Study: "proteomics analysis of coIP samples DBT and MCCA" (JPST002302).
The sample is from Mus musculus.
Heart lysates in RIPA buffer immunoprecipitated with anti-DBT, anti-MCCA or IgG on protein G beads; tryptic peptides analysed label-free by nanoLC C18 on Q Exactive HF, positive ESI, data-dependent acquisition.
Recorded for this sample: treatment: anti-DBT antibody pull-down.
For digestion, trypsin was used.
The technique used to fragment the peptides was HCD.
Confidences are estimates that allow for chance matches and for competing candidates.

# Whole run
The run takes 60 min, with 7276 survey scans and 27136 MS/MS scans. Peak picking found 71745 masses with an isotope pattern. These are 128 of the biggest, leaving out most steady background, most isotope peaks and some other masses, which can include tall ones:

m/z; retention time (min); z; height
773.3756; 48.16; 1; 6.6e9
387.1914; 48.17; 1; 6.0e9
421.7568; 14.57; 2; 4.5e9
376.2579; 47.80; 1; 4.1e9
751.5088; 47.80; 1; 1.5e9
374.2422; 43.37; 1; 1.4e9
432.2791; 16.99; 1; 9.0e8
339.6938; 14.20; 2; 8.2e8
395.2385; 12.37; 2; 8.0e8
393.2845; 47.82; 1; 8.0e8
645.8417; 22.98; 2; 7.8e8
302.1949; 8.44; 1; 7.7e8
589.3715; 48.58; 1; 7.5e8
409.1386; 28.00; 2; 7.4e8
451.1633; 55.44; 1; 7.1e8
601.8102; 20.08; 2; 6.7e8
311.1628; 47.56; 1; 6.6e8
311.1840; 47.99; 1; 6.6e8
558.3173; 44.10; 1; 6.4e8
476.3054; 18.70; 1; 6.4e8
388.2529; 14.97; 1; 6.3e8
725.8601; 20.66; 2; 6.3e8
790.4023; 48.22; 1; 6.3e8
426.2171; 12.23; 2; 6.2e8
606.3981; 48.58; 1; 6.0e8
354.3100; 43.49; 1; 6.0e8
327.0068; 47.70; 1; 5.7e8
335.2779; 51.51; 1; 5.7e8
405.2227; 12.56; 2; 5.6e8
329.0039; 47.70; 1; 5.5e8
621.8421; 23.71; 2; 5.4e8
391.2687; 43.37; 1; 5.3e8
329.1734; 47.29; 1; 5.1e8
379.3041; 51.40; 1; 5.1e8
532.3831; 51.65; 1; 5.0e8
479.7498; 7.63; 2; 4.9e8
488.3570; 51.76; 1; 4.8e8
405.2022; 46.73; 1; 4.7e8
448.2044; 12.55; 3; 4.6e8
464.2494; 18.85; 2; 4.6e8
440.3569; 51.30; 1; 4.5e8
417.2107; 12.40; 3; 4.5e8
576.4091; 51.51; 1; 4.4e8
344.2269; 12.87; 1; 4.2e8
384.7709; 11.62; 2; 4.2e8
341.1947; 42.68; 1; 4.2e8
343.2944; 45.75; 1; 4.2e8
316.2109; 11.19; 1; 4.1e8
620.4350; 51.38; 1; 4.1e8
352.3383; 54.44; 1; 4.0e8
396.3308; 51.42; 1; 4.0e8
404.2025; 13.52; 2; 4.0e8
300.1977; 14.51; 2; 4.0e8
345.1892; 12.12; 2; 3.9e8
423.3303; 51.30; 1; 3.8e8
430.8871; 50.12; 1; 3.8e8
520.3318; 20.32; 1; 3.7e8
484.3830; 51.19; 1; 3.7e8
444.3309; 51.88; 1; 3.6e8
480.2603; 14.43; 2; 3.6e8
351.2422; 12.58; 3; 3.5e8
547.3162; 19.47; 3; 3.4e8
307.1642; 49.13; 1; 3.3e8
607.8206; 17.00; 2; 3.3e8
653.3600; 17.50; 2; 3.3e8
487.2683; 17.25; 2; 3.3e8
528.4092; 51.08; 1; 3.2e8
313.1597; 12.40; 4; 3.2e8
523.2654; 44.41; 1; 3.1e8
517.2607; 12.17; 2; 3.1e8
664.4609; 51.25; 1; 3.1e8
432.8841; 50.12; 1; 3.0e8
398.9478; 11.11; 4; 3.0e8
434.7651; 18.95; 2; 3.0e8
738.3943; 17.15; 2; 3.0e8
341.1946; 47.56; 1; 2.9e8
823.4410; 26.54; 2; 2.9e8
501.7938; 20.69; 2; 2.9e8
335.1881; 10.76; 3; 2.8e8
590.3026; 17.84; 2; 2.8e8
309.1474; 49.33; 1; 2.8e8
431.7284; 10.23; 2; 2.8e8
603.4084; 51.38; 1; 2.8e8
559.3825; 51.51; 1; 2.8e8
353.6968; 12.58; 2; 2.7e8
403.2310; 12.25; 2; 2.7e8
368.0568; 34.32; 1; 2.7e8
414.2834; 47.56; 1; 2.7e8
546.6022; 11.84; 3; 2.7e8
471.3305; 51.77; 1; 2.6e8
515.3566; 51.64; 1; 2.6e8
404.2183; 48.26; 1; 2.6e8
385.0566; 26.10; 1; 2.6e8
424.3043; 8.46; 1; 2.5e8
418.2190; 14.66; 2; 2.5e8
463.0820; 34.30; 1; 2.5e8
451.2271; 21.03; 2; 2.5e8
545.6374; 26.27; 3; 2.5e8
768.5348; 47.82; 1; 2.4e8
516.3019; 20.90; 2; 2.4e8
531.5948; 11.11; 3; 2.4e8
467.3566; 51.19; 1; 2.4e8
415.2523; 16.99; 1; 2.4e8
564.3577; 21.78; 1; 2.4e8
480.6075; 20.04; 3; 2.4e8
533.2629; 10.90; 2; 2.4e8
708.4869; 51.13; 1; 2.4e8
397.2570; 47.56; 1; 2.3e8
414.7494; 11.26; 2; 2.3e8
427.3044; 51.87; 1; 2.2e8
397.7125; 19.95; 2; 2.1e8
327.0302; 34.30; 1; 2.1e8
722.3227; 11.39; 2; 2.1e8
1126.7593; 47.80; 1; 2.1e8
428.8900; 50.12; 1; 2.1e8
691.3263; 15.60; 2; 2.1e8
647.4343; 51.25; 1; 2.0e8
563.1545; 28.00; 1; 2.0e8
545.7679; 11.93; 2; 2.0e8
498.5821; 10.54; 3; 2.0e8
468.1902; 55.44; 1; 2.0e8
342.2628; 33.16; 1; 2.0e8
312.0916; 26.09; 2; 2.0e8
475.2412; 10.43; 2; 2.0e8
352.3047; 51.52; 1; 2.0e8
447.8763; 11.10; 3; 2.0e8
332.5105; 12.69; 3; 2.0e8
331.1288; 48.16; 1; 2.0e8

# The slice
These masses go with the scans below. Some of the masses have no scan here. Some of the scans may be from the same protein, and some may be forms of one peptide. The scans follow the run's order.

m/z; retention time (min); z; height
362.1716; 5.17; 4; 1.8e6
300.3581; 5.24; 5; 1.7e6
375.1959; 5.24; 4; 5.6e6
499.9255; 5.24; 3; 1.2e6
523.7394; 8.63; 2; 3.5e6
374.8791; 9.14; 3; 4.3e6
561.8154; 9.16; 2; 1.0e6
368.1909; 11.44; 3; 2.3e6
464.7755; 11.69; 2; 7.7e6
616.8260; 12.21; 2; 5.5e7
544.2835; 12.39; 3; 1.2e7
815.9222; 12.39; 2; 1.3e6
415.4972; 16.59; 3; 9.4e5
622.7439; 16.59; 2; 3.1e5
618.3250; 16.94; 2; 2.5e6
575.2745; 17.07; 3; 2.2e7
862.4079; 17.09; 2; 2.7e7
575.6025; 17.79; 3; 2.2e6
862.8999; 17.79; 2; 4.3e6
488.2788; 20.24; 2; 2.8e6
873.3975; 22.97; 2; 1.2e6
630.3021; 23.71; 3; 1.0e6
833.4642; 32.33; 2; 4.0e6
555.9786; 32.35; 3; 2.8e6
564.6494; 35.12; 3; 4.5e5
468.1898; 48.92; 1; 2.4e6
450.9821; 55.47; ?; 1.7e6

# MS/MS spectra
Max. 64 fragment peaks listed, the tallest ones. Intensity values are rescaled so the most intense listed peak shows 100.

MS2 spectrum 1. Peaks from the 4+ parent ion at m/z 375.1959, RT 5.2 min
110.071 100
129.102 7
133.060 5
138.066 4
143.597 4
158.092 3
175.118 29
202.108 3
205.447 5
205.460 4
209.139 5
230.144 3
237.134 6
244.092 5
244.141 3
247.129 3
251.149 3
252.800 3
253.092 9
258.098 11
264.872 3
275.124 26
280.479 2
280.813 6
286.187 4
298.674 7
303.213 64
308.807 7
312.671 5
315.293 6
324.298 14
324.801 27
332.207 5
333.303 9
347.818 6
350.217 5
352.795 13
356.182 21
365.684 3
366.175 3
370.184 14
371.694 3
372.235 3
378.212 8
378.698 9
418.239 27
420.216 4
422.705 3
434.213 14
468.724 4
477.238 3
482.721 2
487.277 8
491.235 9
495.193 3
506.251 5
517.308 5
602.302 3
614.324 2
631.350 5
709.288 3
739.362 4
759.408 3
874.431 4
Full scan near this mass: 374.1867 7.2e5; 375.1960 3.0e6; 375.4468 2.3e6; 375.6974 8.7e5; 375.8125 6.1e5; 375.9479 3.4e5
Likeliest peptide: HHVLHDQNVDKR
Confidence in the match: 99%
Could also be: none in contention
Source protein: 2-oxoglutarate dehydrogenase complex component E1 (Ogdh, Q60597)
Peak labels: {"imm H": 110.071, "b2 2+": 138.066, "y2-NH3 2+": 143.597, "y1-NH3": 158.092, "y1": 175.118, "int. HV-CO": 209.139, "int. HV": 237.134, "int. DQ": 244.092, "b4 2+": 244.141, "int. LH": 251.149, "int. HD": 253.092, "b2": 275.124, "y2-NH3": 286.187, "y2": 303.213, "b5 2+": 312.671, "int. HVL": 350.217, "b3-H2O": 356.182, "int. LHD": 366.175, "b6 2+": 370.184, "y6-NH3 2+": 371.694, "y3": 418.239, "b7 2+": 434.213, "b8-NH3 2+": 482.721, "b4": 487.277, "b8 2+": 491.235, "int. HDQN": 495.193, "y8 2+": 506.251, "y4": 517.308, "y5-NH3": 614.324, "y5": 631.350, "b6": 739.362, "y6": 759.408, "y7": 874.431}

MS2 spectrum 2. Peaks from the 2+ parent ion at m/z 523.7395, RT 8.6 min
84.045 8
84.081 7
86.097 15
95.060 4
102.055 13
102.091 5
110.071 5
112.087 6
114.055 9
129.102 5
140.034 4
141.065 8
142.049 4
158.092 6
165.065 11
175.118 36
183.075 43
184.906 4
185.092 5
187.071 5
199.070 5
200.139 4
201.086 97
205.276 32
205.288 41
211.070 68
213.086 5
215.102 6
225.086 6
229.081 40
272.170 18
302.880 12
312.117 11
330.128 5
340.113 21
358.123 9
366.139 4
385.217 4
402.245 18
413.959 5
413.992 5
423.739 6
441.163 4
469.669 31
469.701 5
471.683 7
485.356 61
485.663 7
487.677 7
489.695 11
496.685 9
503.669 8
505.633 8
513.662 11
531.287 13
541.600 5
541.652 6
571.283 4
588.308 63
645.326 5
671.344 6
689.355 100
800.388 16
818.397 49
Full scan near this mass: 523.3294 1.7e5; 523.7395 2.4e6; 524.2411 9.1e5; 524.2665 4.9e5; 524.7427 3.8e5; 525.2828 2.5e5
Likeliest peptide: (+26)-DSETGENIR
Confidence in the match: 90%
Could also be: none in contention
Source protein: Stress-70 protein, mitochondrial (Hspa9, P38647)
Peak labels: {"imm E-H2O": 84.045, "imm L/I": 86.097, "imm E": 102.055, "imm R-NH3": 112.087, "a1": 114.055, "b1": 142.049, "y1-NH3": 158.092, "y1": 175.118, "int. GE": 187.071, "a2": 201.086, "b2-H2O": 211.070, "b2": 229.081, "a3": 330.128, "b3-H2O": 340.113, "b3": 358.123, "y3-NH3": 385.217, "y3": 402.245, "b4-H2O": 441.163, "y4": 531.287, "y5-NH3": 571.283, "y5": 588.308, "y6-H2O": 671.344, "y6": 689.355, "y7-H2O": 800.388, "y7": 818.397}

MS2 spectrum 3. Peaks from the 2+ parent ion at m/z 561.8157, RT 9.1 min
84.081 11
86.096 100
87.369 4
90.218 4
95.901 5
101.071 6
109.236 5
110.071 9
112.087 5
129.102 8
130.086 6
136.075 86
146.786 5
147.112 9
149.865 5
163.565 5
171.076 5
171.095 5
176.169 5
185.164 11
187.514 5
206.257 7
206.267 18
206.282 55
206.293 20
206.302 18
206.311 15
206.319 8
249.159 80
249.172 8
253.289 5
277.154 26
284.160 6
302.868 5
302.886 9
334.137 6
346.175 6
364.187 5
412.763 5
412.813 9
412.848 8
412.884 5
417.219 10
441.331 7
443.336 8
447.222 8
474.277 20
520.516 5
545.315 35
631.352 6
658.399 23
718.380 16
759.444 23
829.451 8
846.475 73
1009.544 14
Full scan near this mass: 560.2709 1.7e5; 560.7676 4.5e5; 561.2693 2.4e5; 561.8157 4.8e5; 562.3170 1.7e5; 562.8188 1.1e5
Likeliest peptide: IYSTLAGNRK
Confidence in the match: 99%
Could also be: none in contention
Source protein: Electrogenic aspartate/glutamate antiporter SLC25A13, mitochondrial (Slc25a13, Q9QXX4)
Peak labels: {"imm K-NH3": 84.081, "imm L/I": 86.096, "imm R-NH3": 112.087, "y1-H2O": 129.102, "y1-NH3": 130.086, "imm Y": 136.075, "y1": 147.112, "a2": 249.159, "b2": 277.154, "b3-H2O": 346.175, "b3": 364.187, "b4-H2O": 447.222, "y4": 474.277, "y5": 545.315, "y6": 658.399, "y7": 759.444, "y8-NH3": 829.451, "y8": 846.475, "y9": 1009.544}

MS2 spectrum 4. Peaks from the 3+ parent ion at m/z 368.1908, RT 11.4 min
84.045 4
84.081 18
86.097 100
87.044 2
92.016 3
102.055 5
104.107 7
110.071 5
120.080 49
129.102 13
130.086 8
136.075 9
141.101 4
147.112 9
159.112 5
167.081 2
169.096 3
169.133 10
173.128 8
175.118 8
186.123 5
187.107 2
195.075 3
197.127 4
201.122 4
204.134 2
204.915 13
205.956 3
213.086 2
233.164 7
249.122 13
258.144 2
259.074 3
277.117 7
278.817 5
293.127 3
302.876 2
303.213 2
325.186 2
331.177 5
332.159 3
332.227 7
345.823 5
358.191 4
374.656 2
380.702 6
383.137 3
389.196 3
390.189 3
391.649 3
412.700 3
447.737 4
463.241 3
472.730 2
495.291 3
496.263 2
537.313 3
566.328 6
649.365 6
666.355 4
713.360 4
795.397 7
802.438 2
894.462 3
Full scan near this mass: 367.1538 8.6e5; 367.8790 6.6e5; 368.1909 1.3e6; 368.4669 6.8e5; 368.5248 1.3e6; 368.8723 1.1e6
Likeliest peptide: LFEM(ox)AYK(cam)K
Confidence in the match: 75%
Could also be: none in contention
Source protein: Stress-70 protein, mitochondrial (Hspa9, P38647), if the peptide is right
Peak labels: {"imm E-H2O": 84.045, "imm K-NH3": 84.081, "imm L/I": 86.097, "imm E": 102.055, "imm F": 120.080, "y1-H2O": 129.102, "y1-NH3": 130.086, "imm Y": 136.075, "y1": 147.112, "a2": 233.164, "int. FE-CO": 249.122, "int. FE": 277.117, "y2": 332.227, "y6-H2O 2+": 412.700, "y3": 495.291, "y4": 566.328, "y5-CH4SO": 649.365, "y5": 713.360}

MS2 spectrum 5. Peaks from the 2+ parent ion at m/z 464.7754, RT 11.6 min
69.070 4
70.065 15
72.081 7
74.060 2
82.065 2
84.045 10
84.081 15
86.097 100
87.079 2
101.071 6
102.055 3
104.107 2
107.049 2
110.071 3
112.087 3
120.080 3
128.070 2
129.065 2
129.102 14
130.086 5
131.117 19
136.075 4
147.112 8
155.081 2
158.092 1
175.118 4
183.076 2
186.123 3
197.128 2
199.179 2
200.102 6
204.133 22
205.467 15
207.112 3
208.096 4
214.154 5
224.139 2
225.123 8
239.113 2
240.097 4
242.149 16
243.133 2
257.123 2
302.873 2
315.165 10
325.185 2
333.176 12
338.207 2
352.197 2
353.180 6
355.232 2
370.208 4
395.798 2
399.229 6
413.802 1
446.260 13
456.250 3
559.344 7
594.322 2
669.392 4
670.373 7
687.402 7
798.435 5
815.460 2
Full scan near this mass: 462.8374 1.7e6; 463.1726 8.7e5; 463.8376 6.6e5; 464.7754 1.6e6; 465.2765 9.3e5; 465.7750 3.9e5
Likeliest peptide: IQQIIEGK
Confidence in the match: 99%
Could also be: none in contention
Source protein: Dynamin-like GTPase OPA1, mitochondrial (Opa1, P58281)
Peak labels: {"imm E-H2O": 84.045, "imm K-NH3": 84.081, "imm L/I": 86.097, "imm Q": 101.071, "imm E": 102.055, "y1-H2O": 129.102, "y1-NH3": 130.086, "y1": 147.112, "y2-H2O": 186.123, "y2": 204.133, "a2": 214.154, "b2-H2O": 224.139, "b2-NH3": 225.123, "b2": 242.149, "int. IE": 243.133, "int. QQ": 257.123, "y3-H2O": 315.165, "y3": 333.176, "b3-H2O": 352.197, "b3-NH3": 353.180, "int. QII": 355.232, "b3": 370.208, "y7-H2O 2+": 399.229, "y4": 446.260, "y5": 559.344, "y6-H2O": 669.392, "y6-NH3": 670.373, "y6": 687.402, "y7-NH3": 798.435, "y7": 815.460}

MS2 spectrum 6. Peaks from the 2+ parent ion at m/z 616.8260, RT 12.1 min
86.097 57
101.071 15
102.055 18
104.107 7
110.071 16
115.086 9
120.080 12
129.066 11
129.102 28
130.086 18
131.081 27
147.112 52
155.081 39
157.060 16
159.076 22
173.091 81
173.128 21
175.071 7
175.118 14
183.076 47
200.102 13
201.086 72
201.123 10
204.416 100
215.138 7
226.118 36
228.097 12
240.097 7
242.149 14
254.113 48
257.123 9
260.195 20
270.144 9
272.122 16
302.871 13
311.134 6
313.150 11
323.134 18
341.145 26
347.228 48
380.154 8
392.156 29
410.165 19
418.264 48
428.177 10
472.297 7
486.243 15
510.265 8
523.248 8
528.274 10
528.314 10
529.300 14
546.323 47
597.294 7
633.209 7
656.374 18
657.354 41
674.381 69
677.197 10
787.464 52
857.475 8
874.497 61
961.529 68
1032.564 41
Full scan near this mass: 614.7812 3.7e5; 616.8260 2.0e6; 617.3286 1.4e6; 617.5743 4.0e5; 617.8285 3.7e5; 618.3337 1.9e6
Likeliest peptide: Q(deam)AASSLQQASLK
Confidence in the match: 99%
Could also be: none in contention
Source protein: Stress-70 protein, mitochondrial (Hspa9, P38647)
Peak labels: {"imm L/I": 86.097, "imm Q": 101.071, "a1": 102.055, "y1-H2O": 129.102, "y1-NH3": 130.086, "int. AS-CO": 131.081, "y1": 147.112, "int. SS-H2O": 157.060, "int. AS": 159.076, "a2": 173.091, "int. SL-CO": 173.128, "int. SS": 175.071, "b2-H2O": 183.076, "int. QA": 200.102, "b2": 201.086, "int. SL": 201.123, "int. LQ": 242.149, "b3-H2O": 254.113, "int. QQ": 257.123, "y2": 260.195, "b3": 272.122, "b4-H2O": 341.145, "y3": 347.228, "y4": 418.264, "b5-H2O": 428.177, "y5-H2O": 528.314, "y5-NH3": 529.300, "y5": 546.323, "y6-H2O": 656.374, "y6-NH3": 657.354, "y6": 674.381, "y7": 787.464, "y8-NH3": 857.475, "y8": 874.497, "y9": 961.529, "y10": 1032.564}

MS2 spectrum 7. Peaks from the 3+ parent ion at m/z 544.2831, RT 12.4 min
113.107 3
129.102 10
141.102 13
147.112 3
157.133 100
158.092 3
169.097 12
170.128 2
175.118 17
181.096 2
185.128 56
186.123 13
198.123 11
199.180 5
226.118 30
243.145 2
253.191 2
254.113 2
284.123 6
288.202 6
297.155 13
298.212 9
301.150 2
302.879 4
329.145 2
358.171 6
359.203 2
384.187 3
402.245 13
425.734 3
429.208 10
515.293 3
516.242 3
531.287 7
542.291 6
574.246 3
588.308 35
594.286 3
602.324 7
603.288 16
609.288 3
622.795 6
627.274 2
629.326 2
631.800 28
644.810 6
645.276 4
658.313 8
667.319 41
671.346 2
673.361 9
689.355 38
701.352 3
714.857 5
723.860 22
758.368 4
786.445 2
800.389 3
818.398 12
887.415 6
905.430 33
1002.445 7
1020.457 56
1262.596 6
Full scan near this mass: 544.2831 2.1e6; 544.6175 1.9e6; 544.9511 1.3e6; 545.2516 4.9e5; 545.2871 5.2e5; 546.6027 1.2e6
Against scan 2, this peptide measures about 584.36 Da heavier. The peaks in common include scan 2's y1, y3, y4, y5, y6 and y7.
Likeliest peptide: ALLAGK(cam)DSETGENIR
Confidence in the match: 90%
Could also be: none in contention
Source protein: Stress-70 protein, mitochondrial (Hspa9, P38647)
Peak labels: {"a2": 157.133, "y1-NH3": 158.092, "y1": 175.118, "b2": 185.128, "int. GK(cam)": 243.145, "y2": 288.202, "b3": 298.212, "int. K(cam)D": 301.150, "int. GK(cam)D": 358.171, "y3": 402.245, "int. AGK(cam)D": 429.208, "y4": 531.287, "y5": 588.308, "y10-H2O 2+": 594.286, "y10 2+": 603.288, "y11-H2O 2+": 622.795, "y11 2+": 631.800, "y12-H2O 2+": 658.313, "y12 2+": 667.319, "y6-H2O": 671.346, "y6": 689.355, "y13-H2O 2+": 714.857, "y13 2+": 723.860, "y7-H2O": 800.389, "y7": 818.398, "y8-H2O": 887.415, "y8": 905.430, "y9-H2O": 1002.445, "y9": 1020.457, "y11": 1262.596}

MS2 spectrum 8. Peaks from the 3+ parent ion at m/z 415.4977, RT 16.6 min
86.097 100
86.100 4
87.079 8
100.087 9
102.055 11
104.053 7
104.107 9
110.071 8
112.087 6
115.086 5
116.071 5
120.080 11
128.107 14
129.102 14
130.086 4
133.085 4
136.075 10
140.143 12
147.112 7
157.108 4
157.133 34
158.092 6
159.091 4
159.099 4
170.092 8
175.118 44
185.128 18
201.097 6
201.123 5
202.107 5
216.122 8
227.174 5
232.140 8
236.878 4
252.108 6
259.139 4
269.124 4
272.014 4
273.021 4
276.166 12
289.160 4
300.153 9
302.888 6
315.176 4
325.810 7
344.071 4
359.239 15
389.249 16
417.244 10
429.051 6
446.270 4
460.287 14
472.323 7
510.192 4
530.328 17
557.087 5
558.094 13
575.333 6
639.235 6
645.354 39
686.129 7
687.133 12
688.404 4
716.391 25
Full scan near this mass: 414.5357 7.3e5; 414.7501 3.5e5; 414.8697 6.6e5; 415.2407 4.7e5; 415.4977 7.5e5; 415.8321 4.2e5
Likeliest peptide: NMEEEVAITR + an iron(III) ion in place of three protons (+52.911 Da) (site open)
Confidence in the match: 90%
Could also be: none in contention
Source protein: 2-oxoglutarate dehydrogenase complex component E1 (Ogdh, Q60597)
Peak labels: {"imm L/I": 86.097, "imm E": 102.055, "imm M": 104.053, "imm R-NH3": 112.087, "y1-H2O": 157.108, "y1-NH3": 158.092, "y1": 175.118, "y2-NH3": 259.139, "y2": 276.166, "int. EVA": 300.153, "y3": 389.249, "y4": 460.287, "b4": 557.087, "b5": 686.129, "y6": 688.404}

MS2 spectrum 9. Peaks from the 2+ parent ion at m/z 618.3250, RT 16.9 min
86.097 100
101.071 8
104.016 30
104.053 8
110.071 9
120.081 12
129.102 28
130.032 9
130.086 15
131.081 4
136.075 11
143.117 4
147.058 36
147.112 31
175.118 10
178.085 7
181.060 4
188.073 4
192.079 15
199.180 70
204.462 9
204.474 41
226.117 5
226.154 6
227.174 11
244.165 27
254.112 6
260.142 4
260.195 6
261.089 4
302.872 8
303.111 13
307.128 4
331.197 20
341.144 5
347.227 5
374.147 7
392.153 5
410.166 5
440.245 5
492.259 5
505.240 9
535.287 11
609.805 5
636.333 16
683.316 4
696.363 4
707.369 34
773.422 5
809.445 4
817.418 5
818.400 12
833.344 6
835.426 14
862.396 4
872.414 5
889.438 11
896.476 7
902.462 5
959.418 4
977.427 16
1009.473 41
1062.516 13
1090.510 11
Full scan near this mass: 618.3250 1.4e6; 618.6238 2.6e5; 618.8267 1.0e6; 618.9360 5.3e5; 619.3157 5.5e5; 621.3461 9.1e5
Likeliest peptide: LIC(pam)QATGFSPK
Confidence in the match: 90%
Could also be: none in contention
Peak labels: {"imm L/I": 86.097, "imm Q": 101.071, "imm F": 120.081, "y1-H2O": 129.102, "y1-NH3": 130.086, "y1": 147.112, "a2": 199.180, "y2-H2O": 226.154, "b2": 227.174, "y2": 244.165, "int. C(pam)Q": 303.111, "y3": 331.197, "int. C(pam)QA": 374.147, "y9 2+": 505.240, "y5": 535.287, "prec-NH3 2+": 609.805, "y6": 636.333, "y7": 707.369, "y8-H2O": 817.418, "y8-NH3": 818.400, "y8": 835.426, "y9": 1009.473}

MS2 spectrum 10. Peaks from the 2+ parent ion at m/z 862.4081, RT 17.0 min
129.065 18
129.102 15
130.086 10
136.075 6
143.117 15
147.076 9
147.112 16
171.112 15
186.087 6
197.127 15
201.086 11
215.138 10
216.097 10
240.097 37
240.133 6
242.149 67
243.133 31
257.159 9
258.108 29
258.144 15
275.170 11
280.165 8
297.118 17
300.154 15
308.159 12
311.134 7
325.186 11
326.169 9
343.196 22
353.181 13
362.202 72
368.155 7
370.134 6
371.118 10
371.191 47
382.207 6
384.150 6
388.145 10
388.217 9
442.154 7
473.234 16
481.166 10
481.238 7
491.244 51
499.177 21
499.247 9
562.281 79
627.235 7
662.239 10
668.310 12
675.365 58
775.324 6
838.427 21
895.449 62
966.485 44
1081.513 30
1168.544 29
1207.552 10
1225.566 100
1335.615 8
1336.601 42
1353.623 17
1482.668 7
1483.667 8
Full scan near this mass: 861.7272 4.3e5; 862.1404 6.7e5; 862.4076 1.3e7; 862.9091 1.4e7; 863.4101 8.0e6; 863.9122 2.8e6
Likeliest peptide: AGLEQGSDAGYLAESQK
Confidence in the match: 99%
Could also be: none in contention
Source protein: Trifunctional enzyme subunit alpha, mitochondrial (Hadha, Q8BMS1)
Peak labels: {"b2": 129.065, "y1-H2O": 129.102, "y1-NH3": 130.086, "imm Y": 136.075, "int. GL-CO": 143.117, "y1": 147.112, "int. GL": 171.112, "int. QG": 186.087, "int. AE": 201.086, "int. LE-CO": 215.138, "int. SQ": 216.097, "int. EQ-H2O": 240.097, "b3": 242.149, "int. LE": 243.133, "y2-H2O": 257.159, "int. EQ": 258.108, "y2-NH3": 258.144, "y2": 275.170, "int. GLE": 300.154, "a4": 343.196, "b4-H2O": 353.181, "y3": 362.202, "b4": 371.191, "int. QGSD": 388.145, "y4-H2O": 473.234, "b5-H2O": 481.238, "y4": 491.244, "b5": 499.247, "y5": 562.281, "y13-H2O 2+": 668.310, "y6": 675.365, "y7": 838.427, "y8": 895.449, "y9": 966.485, "y10": 1081.513, "y11": 1168.544, "y12-H2O": 1207.552, "y12": 1225.566, "y13-H2O": 1335.615, "y13-NH3": 1336.601, "y13": 1353.623, "y14": 1482.668, "y14 iso1": 1483.667}

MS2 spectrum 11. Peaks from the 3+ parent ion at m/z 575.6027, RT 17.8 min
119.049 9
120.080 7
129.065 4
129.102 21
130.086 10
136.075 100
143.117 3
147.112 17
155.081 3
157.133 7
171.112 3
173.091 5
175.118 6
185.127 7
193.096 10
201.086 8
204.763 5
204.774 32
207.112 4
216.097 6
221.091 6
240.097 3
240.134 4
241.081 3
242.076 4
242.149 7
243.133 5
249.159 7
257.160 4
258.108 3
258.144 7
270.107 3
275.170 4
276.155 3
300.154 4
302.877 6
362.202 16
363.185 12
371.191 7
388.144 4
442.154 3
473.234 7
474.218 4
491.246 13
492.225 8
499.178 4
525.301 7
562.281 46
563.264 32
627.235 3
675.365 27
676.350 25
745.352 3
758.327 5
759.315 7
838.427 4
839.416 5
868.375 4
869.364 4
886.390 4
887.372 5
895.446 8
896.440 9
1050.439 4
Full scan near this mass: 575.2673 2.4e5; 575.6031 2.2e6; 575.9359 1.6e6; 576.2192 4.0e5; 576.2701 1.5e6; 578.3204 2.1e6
Against scan 10, the neutral mass is about 0.98 Da heavier. Recurring here: that scan's y1, y2, y3, y4, y5, y6, y7 and y8.
Likeliest peptide: AGLEQ(deam)GSDAGYLAESQK
Confidence in the match: 85%
Could also be: none in contention
Source protein: Trifunctional enzyme subunit alpha, mitochondrial (Hadha, Q8BMS1)
Peak labels: {"b2": 129.065, "y1-H2O": 129.102, "y1-NH3": 130.086, "imm Y": 136.075, "int. GL-CO": 143.117, "y1": 147.112, "int. LA-CO": 157.133, "int. GL": 171.112, "y3-NH3 2+": 173.091, "int. LA": 185.127, "int. GY-CO": 193.096, "int. AE": 201.086, "int. SQ": 216.097, "int. GY": 221.091, "b3": 242.149, "int. LE": 243.133, "y2-H2O": 257.160, "y2-NH3": 258.144, "y2": 275.170, "int. GLE": 300.154, "y3": 362.202, "b4": 371.191, "y4-H2O": 473.234, "y4-NH3": 474.218, "y4": 491.246, "y5": 562.281, "y6": 675.365, "b8": 759.315, "y7": 838.427, "b10-H2O": 869.364, "b10": 887.372, "y8": 895.446, "b11": 1050.439}

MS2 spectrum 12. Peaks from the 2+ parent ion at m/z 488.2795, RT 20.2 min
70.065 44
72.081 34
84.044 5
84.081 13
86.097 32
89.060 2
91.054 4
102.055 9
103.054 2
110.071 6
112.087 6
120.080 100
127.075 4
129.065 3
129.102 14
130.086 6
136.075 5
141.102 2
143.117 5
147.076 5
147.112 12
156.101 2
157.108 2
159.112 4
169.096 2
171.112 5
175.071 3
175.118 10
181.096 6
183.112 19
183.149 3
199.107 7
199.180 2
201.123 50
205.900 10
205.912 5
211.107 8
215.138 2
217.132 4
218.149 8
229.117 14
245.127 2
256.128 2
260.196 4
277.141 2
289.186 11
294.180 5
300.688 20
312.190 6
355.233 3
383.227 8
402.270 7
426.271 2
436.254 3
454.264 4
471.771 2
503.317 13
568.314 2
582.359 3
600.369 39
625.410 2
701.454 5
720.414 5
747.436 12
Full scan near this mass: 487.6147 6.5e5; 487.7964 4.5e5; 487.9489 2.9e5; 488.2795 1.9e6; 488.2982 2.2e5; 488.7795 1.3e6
Likeliest peptide: EVFPTLAAK
Confidence in the match: 99%
Could also be: none in contention
Source protein: Programmed cell death 6-interacting protein (Pdcd6ip, Q9WU78)
Peak labels: {"imm P": 70.065, "imm V": 72.081, "imm E-H2O": 84.044, "imm K-NH3": 84.081, "imm L/I": 86.097, "a1": 102.055, "imm F": 120.080, "y1-H2O": 129.102, "y1-NH3": 130.086, "y1": 147.112, "int. PT-CO": 171.112, "int. PT-H2O": 181.096, "int. PT": 199.107, "a2": 201.123, "b2-H2O": 211.107, "int. TL": 215.138, "int. FP-CO": 217.132, "y2": 218.149, "b2": 229.117, "int. FP": 245.127, "y3": 289.186, "int. PTL-H2O": 294.180, "y6 2+": 300.688, "int. PTL": 312.190, "int. PTLA": 383.227, "y4": 402.270, "int. PTLAA": 454.264, "y5": 503.317, "y6-H2O": 582.359, "y6": 600.369, "y7": 747.436}

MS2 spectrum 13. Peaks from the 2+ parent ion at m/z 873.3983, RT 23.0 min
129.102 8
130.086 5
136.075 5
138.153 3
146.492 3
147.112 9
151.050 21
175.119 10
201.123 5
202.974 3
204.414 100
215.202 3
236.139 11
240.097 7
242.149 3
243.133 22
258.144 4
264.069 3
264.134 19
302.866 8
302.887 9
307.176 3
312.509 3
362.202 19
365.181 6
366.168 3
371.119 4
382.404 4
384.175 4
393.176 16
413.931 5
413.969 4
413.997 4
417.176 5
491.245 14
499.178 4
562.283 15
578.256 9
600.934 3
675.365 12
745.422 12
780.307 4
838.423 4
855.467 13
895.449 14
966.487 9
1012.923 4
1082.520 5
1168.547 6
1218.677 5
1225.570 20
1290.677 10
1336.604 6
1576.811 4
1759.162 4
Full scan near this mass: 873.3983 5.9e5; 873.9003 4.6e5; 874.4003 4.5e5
Relative to scan 10, the neutral mass is about 21.98 Da heavier. The peaks in common include scan 10's y4, y5, y6, y7, y8, y9, y11 and y12. Moved by the same mass: scan 10's b4 to 393.176.
Likeliest peptide: AGLEQGSDAGYLAESQK + a sodium ion in place of a proton (+21.982 Da) (site open)
Confidence in the match: 90%
Could also be: none in contention
Source protein: Trifunctional enzyme subunit alpha, mitochondrial (Hadha, Q8BMS1)
Peak labels: {"y1-H2O": 129.102, "y1-NH3": 130.086, "imm Y": 136.075, "y1": 147.112, "b3": 242.149, "y2-NH3": 258.144, "y3": 362.202, "a4": 365.181, "b4": 393.176, "y4": 491.245, "y5": 562.283, "b6": 578.256, "y6": 675.365, "b8": 780.307, "y7": 838.423, "y8": 895.449, "y9": 966.487, "y11": 1168.547, "y12": 1225.570, "y13-NH3": 1336.604}

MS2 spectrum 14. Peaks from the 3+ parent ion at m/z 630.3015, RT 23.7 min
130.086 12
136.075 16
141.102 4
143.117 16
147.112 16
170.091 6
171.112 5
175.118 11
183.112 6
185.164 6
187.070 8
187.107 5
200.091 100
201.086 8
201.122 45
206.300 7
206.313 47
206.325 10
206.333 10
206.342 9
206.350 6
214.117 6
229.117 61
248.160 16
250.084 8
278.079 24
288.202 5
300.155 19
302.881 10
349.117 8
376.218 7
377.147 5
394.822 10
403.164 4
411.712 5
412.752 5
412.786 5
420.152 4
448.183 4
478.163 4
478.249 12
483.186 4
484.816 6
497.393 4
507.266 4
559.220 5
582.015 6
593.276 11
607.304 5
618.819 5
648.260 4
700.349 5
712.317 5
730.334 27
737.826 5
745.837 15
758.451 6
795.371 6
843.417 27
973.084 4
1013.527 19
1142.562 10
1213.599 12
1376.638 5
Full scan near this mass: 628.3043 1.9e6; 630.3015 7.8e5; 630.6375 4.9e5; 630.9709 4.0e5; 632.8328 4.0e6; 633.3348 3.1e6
Likeliest peptide: VEAVNM(diox)AEGIIHDTETK
Confidence in the match: 90%
Could also be: none in contention
Source protein: Stress-70 protein, mitochondrial (Hspa9, P38647)
Peak labels: {"y1-NH3": 130.086, "int. AV-CO": 143.117, "y1": 147.112, "int. AV": 171.112, "int. EG": 187.070, "int. EA": 201.086, "a2": 201.122, "int. VN": 214.117, "b2": 229.117, "y2": 248.160, "int. NM(diox)-CO": 250.084, "int. NM(diox)": 278.079, "b3": 300.155, "int. NM(diox)A": 349.117, "int. VNM(diox)": 377.147, "int. AVNM(diox)": 448.183, "y4": 478.249, "y9 2+": 507.266, "y5": 593.276, "y11 2+": 607.304, "y6-H2O": 712.317, "y6": 730.334, "y13 2+": 745.837, "y14 2+": 795.371, "y7": 843.417, "y9": 1013.527, "y10": 1142.562, "y11": 1213.599, "y12": 1376.638}

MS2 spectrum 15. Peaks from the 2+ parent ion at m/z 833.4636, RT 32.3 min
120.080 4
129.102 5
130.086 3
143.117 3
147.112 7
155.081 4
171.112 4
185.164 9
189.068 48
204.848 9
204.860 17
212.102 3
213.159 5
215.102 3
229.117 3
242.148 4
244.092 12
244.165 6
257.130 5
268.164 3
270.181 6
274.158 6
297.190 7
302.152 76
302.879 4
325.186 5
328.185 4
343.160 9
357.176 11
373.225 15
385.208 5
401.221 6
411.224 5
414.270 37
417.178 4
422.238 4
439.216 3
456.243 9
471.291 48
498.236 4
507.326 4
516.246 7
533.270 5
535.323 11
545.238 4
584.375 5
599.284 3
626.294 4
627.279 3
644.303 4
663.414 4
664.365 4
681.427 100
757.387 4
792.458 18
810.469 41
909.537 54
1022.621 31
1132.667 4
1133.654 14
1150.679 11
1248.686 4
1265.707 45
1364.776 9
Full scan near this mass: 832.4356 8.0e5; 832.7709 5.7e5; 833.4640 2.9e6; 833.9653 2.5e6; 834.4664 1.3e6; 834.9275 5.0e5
Likeliest peptide: MGLVDQLVEPLGPGIK
Confidence in the match: 99%
Could also be: none in contention
Source protein: Trifunctional enzyme subunit alpha, mitochondrial (Hadha, Q8BMS1)
Peak labels: {"y1-H2O": 129.102, "y1-NH3": 130.086, "int. GL-CO": 143.117, "y1": 147.112, "int. GP": 155.081, "int. GL": 171.112, "int. LV-CO": 185.164, "b2": 189.068, "int. GPG": 212.102, "int. LV": 213.159, "int. VD": 215.102, "int. VE": 229.117, "int. QL": 242.148, "int. DQ": 244.092, "int. PLG": 268.164, "int. GLV": 270.181, "a3": 274.158, "b3": 302.152, "int. LGPG": 325.186, "int. LVD": 328.185, "int. VDQ": 343.160, "int. DQL": 357.176, "a4": 373.225, "int. GLVD": 385.208, "b4": 401.221, "y4": 414.270, "int. PLGPG": 422.238, "int. LVDQ": 456.243, "y5": 471.291, "b5-H2O": 498.236, "b5": 516.246, "int. PLGPGI": 535.323, "y6": 584.375, "b6-H2O": 626.294, "b6-NH3": 627.279, "b6": 644.303, "y7": 681.427, "b7": 757.387, "y8-H2O": 792.458, "y8": 810.469, "y9": 909.537, "y10": 1022.621, "y11-H2O": 1132.667, "y11-NH3": 1133.654, "y11": 1150.679, "y12-NH3": 1248.686, "y12": 1265.707, "y13": 1364.776}

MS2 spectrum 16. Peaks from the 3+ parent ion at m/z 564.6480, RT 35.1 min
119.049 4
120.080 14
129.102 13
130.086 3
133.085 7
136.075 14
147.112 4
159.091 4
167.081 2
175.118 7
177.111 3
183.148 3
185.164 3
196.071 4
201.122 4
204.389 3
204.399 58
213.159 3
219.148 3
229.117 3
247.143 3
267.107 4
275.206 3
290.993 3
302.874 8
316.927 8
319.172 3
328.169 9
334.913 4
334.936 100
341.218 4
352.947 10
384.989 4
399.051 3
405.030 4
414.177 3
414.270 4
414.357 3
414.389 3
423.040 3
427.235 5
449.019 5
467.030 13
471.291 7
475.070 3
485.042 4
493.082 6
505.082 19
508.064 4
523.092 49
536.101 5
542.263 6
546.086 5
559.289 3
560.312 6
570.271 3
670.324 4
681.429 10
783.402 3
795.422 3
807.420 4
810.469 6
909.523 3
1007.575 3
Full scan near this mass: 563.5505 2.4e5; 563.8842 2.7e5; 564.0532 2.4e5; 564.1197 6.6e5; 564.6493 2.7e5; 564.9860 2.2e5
Likeliest peptide: (+26)-MGLVDQLVEPLGPGIK
Confidence in the match: 40%
Could also be: none in contention
Source protein: Trifunctional enzyme subunit alpha, mitochondrial (Hadha, Q8BMS1), if the peptide is right
Peak labels: {"y1-H2O": 129.102, "y1-NH3": 130.086, "y1": 147.112, "b3": 328.169, "y7 2+": 341.218, "y4": 414.270, "b4": 427.235, "y5": 471.291, "b5": 542.263, "b6": 670.324, "y7": 681.429, "b7": 783.402, "y8": 810.469}

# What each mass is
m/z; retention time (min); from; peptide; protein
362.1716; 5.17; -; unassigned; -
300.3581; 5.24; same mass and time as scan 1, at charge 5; HHVLHDQNVDKR; Ogdh
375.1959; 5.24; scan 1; HHVLHDQNVDKR; Ogdh
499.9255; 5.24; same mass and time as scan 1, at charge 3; HHVLHDQNVDKR; Ogdh
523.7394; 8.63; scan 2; (+26)-DSETGENIR; Hspa9
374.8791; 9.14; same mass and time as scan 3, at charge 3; IYSTLAGNRK; Slc25a13
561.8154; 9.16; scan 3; IYSTLAGNRK; Slc25a13
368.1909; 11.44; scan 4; LFEM(ox)AYK(cam)K (uncertain); Hspa9, if the peptide is right
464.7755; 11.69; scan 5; IQQIIEGK; Opa1
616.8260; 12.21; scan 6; Q(deam)AASSLQQASLK; Hspa9
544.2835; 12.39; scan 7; ALLAGK(cam)DSETGENIR; Hspa9
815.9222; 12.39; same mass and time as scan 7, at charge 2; ALLAGK(cam)DSETGENIR; Hspa9
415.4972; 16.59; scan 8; NMEEEVAITR with an iron(III) ion in place of three protons (+52.911 Da) (unlocalised); Ogdh
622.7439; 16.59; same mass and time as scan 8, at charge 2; NMEEEVAITR with an iron(III) ion in place of three protons (+52.911 Da) (unlocalised); Ogdh
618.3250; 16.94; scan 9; LIC(pam)QATGFSPK; -
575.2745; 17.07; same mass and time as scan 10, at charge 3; AGLEQGSDAGYLAESQK; Hadha
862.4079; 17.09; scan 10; AGLEQGSDAGYLAESQK; Hadha
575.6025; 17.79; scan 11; AGLEQ(deam)GSDAGYLAESQK; Hadha
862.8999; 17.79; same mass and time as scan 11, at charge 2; AGLEQ(deam)GSDAGYLAESQK; Hadha
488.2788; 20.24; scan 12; EVFPTLAAK; Pdcd6ip
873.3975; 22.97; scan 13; AGLEQGSDAGYLAESQK, carrying a sodium ion in place of a proton (+21.982 Da) at an undetermined site; Hadha
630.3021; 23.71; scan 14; VEAVNM(diox)AEGIIHDTETK; Hspa9
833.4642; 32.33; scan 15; MGLVDQLVEPLGPGIK; Hadha
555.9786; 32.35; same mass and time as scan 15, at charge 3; MGLVDQLVEPLGPGIK; Hadha
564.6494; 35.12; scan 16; (+26)-MGLVDQLVEPLGPGIK (only a guess); Hadha, if the peptide is right
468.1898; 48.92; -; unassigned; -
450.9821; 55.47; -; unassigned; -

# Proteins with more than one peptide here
- Scans 1 and 8: 2 peptides of 2-oxoglutarate dehydrogenase complex component E1 (Ogdh, Q60597). These scans cover residues 687-698 and 920-929 of its 1023 residues.
- Scans 2, 6, 7 and 14: 4 peptides of Stress-70 protein, mitochondrial (Hspa9, P38647). These scans cover residues 579-595 and 620-646 of its 679 residues. Scan 4 may belong here too.
- Scans 10, 11, 13 and 15: 2 peptides of Trifunctional enzyme subunit alpha, mitochondrial (Hadha, Q8BMS1). These scans cover residues 215-230 and 310-326 of its 763 residues. Scan 16 may belong here too.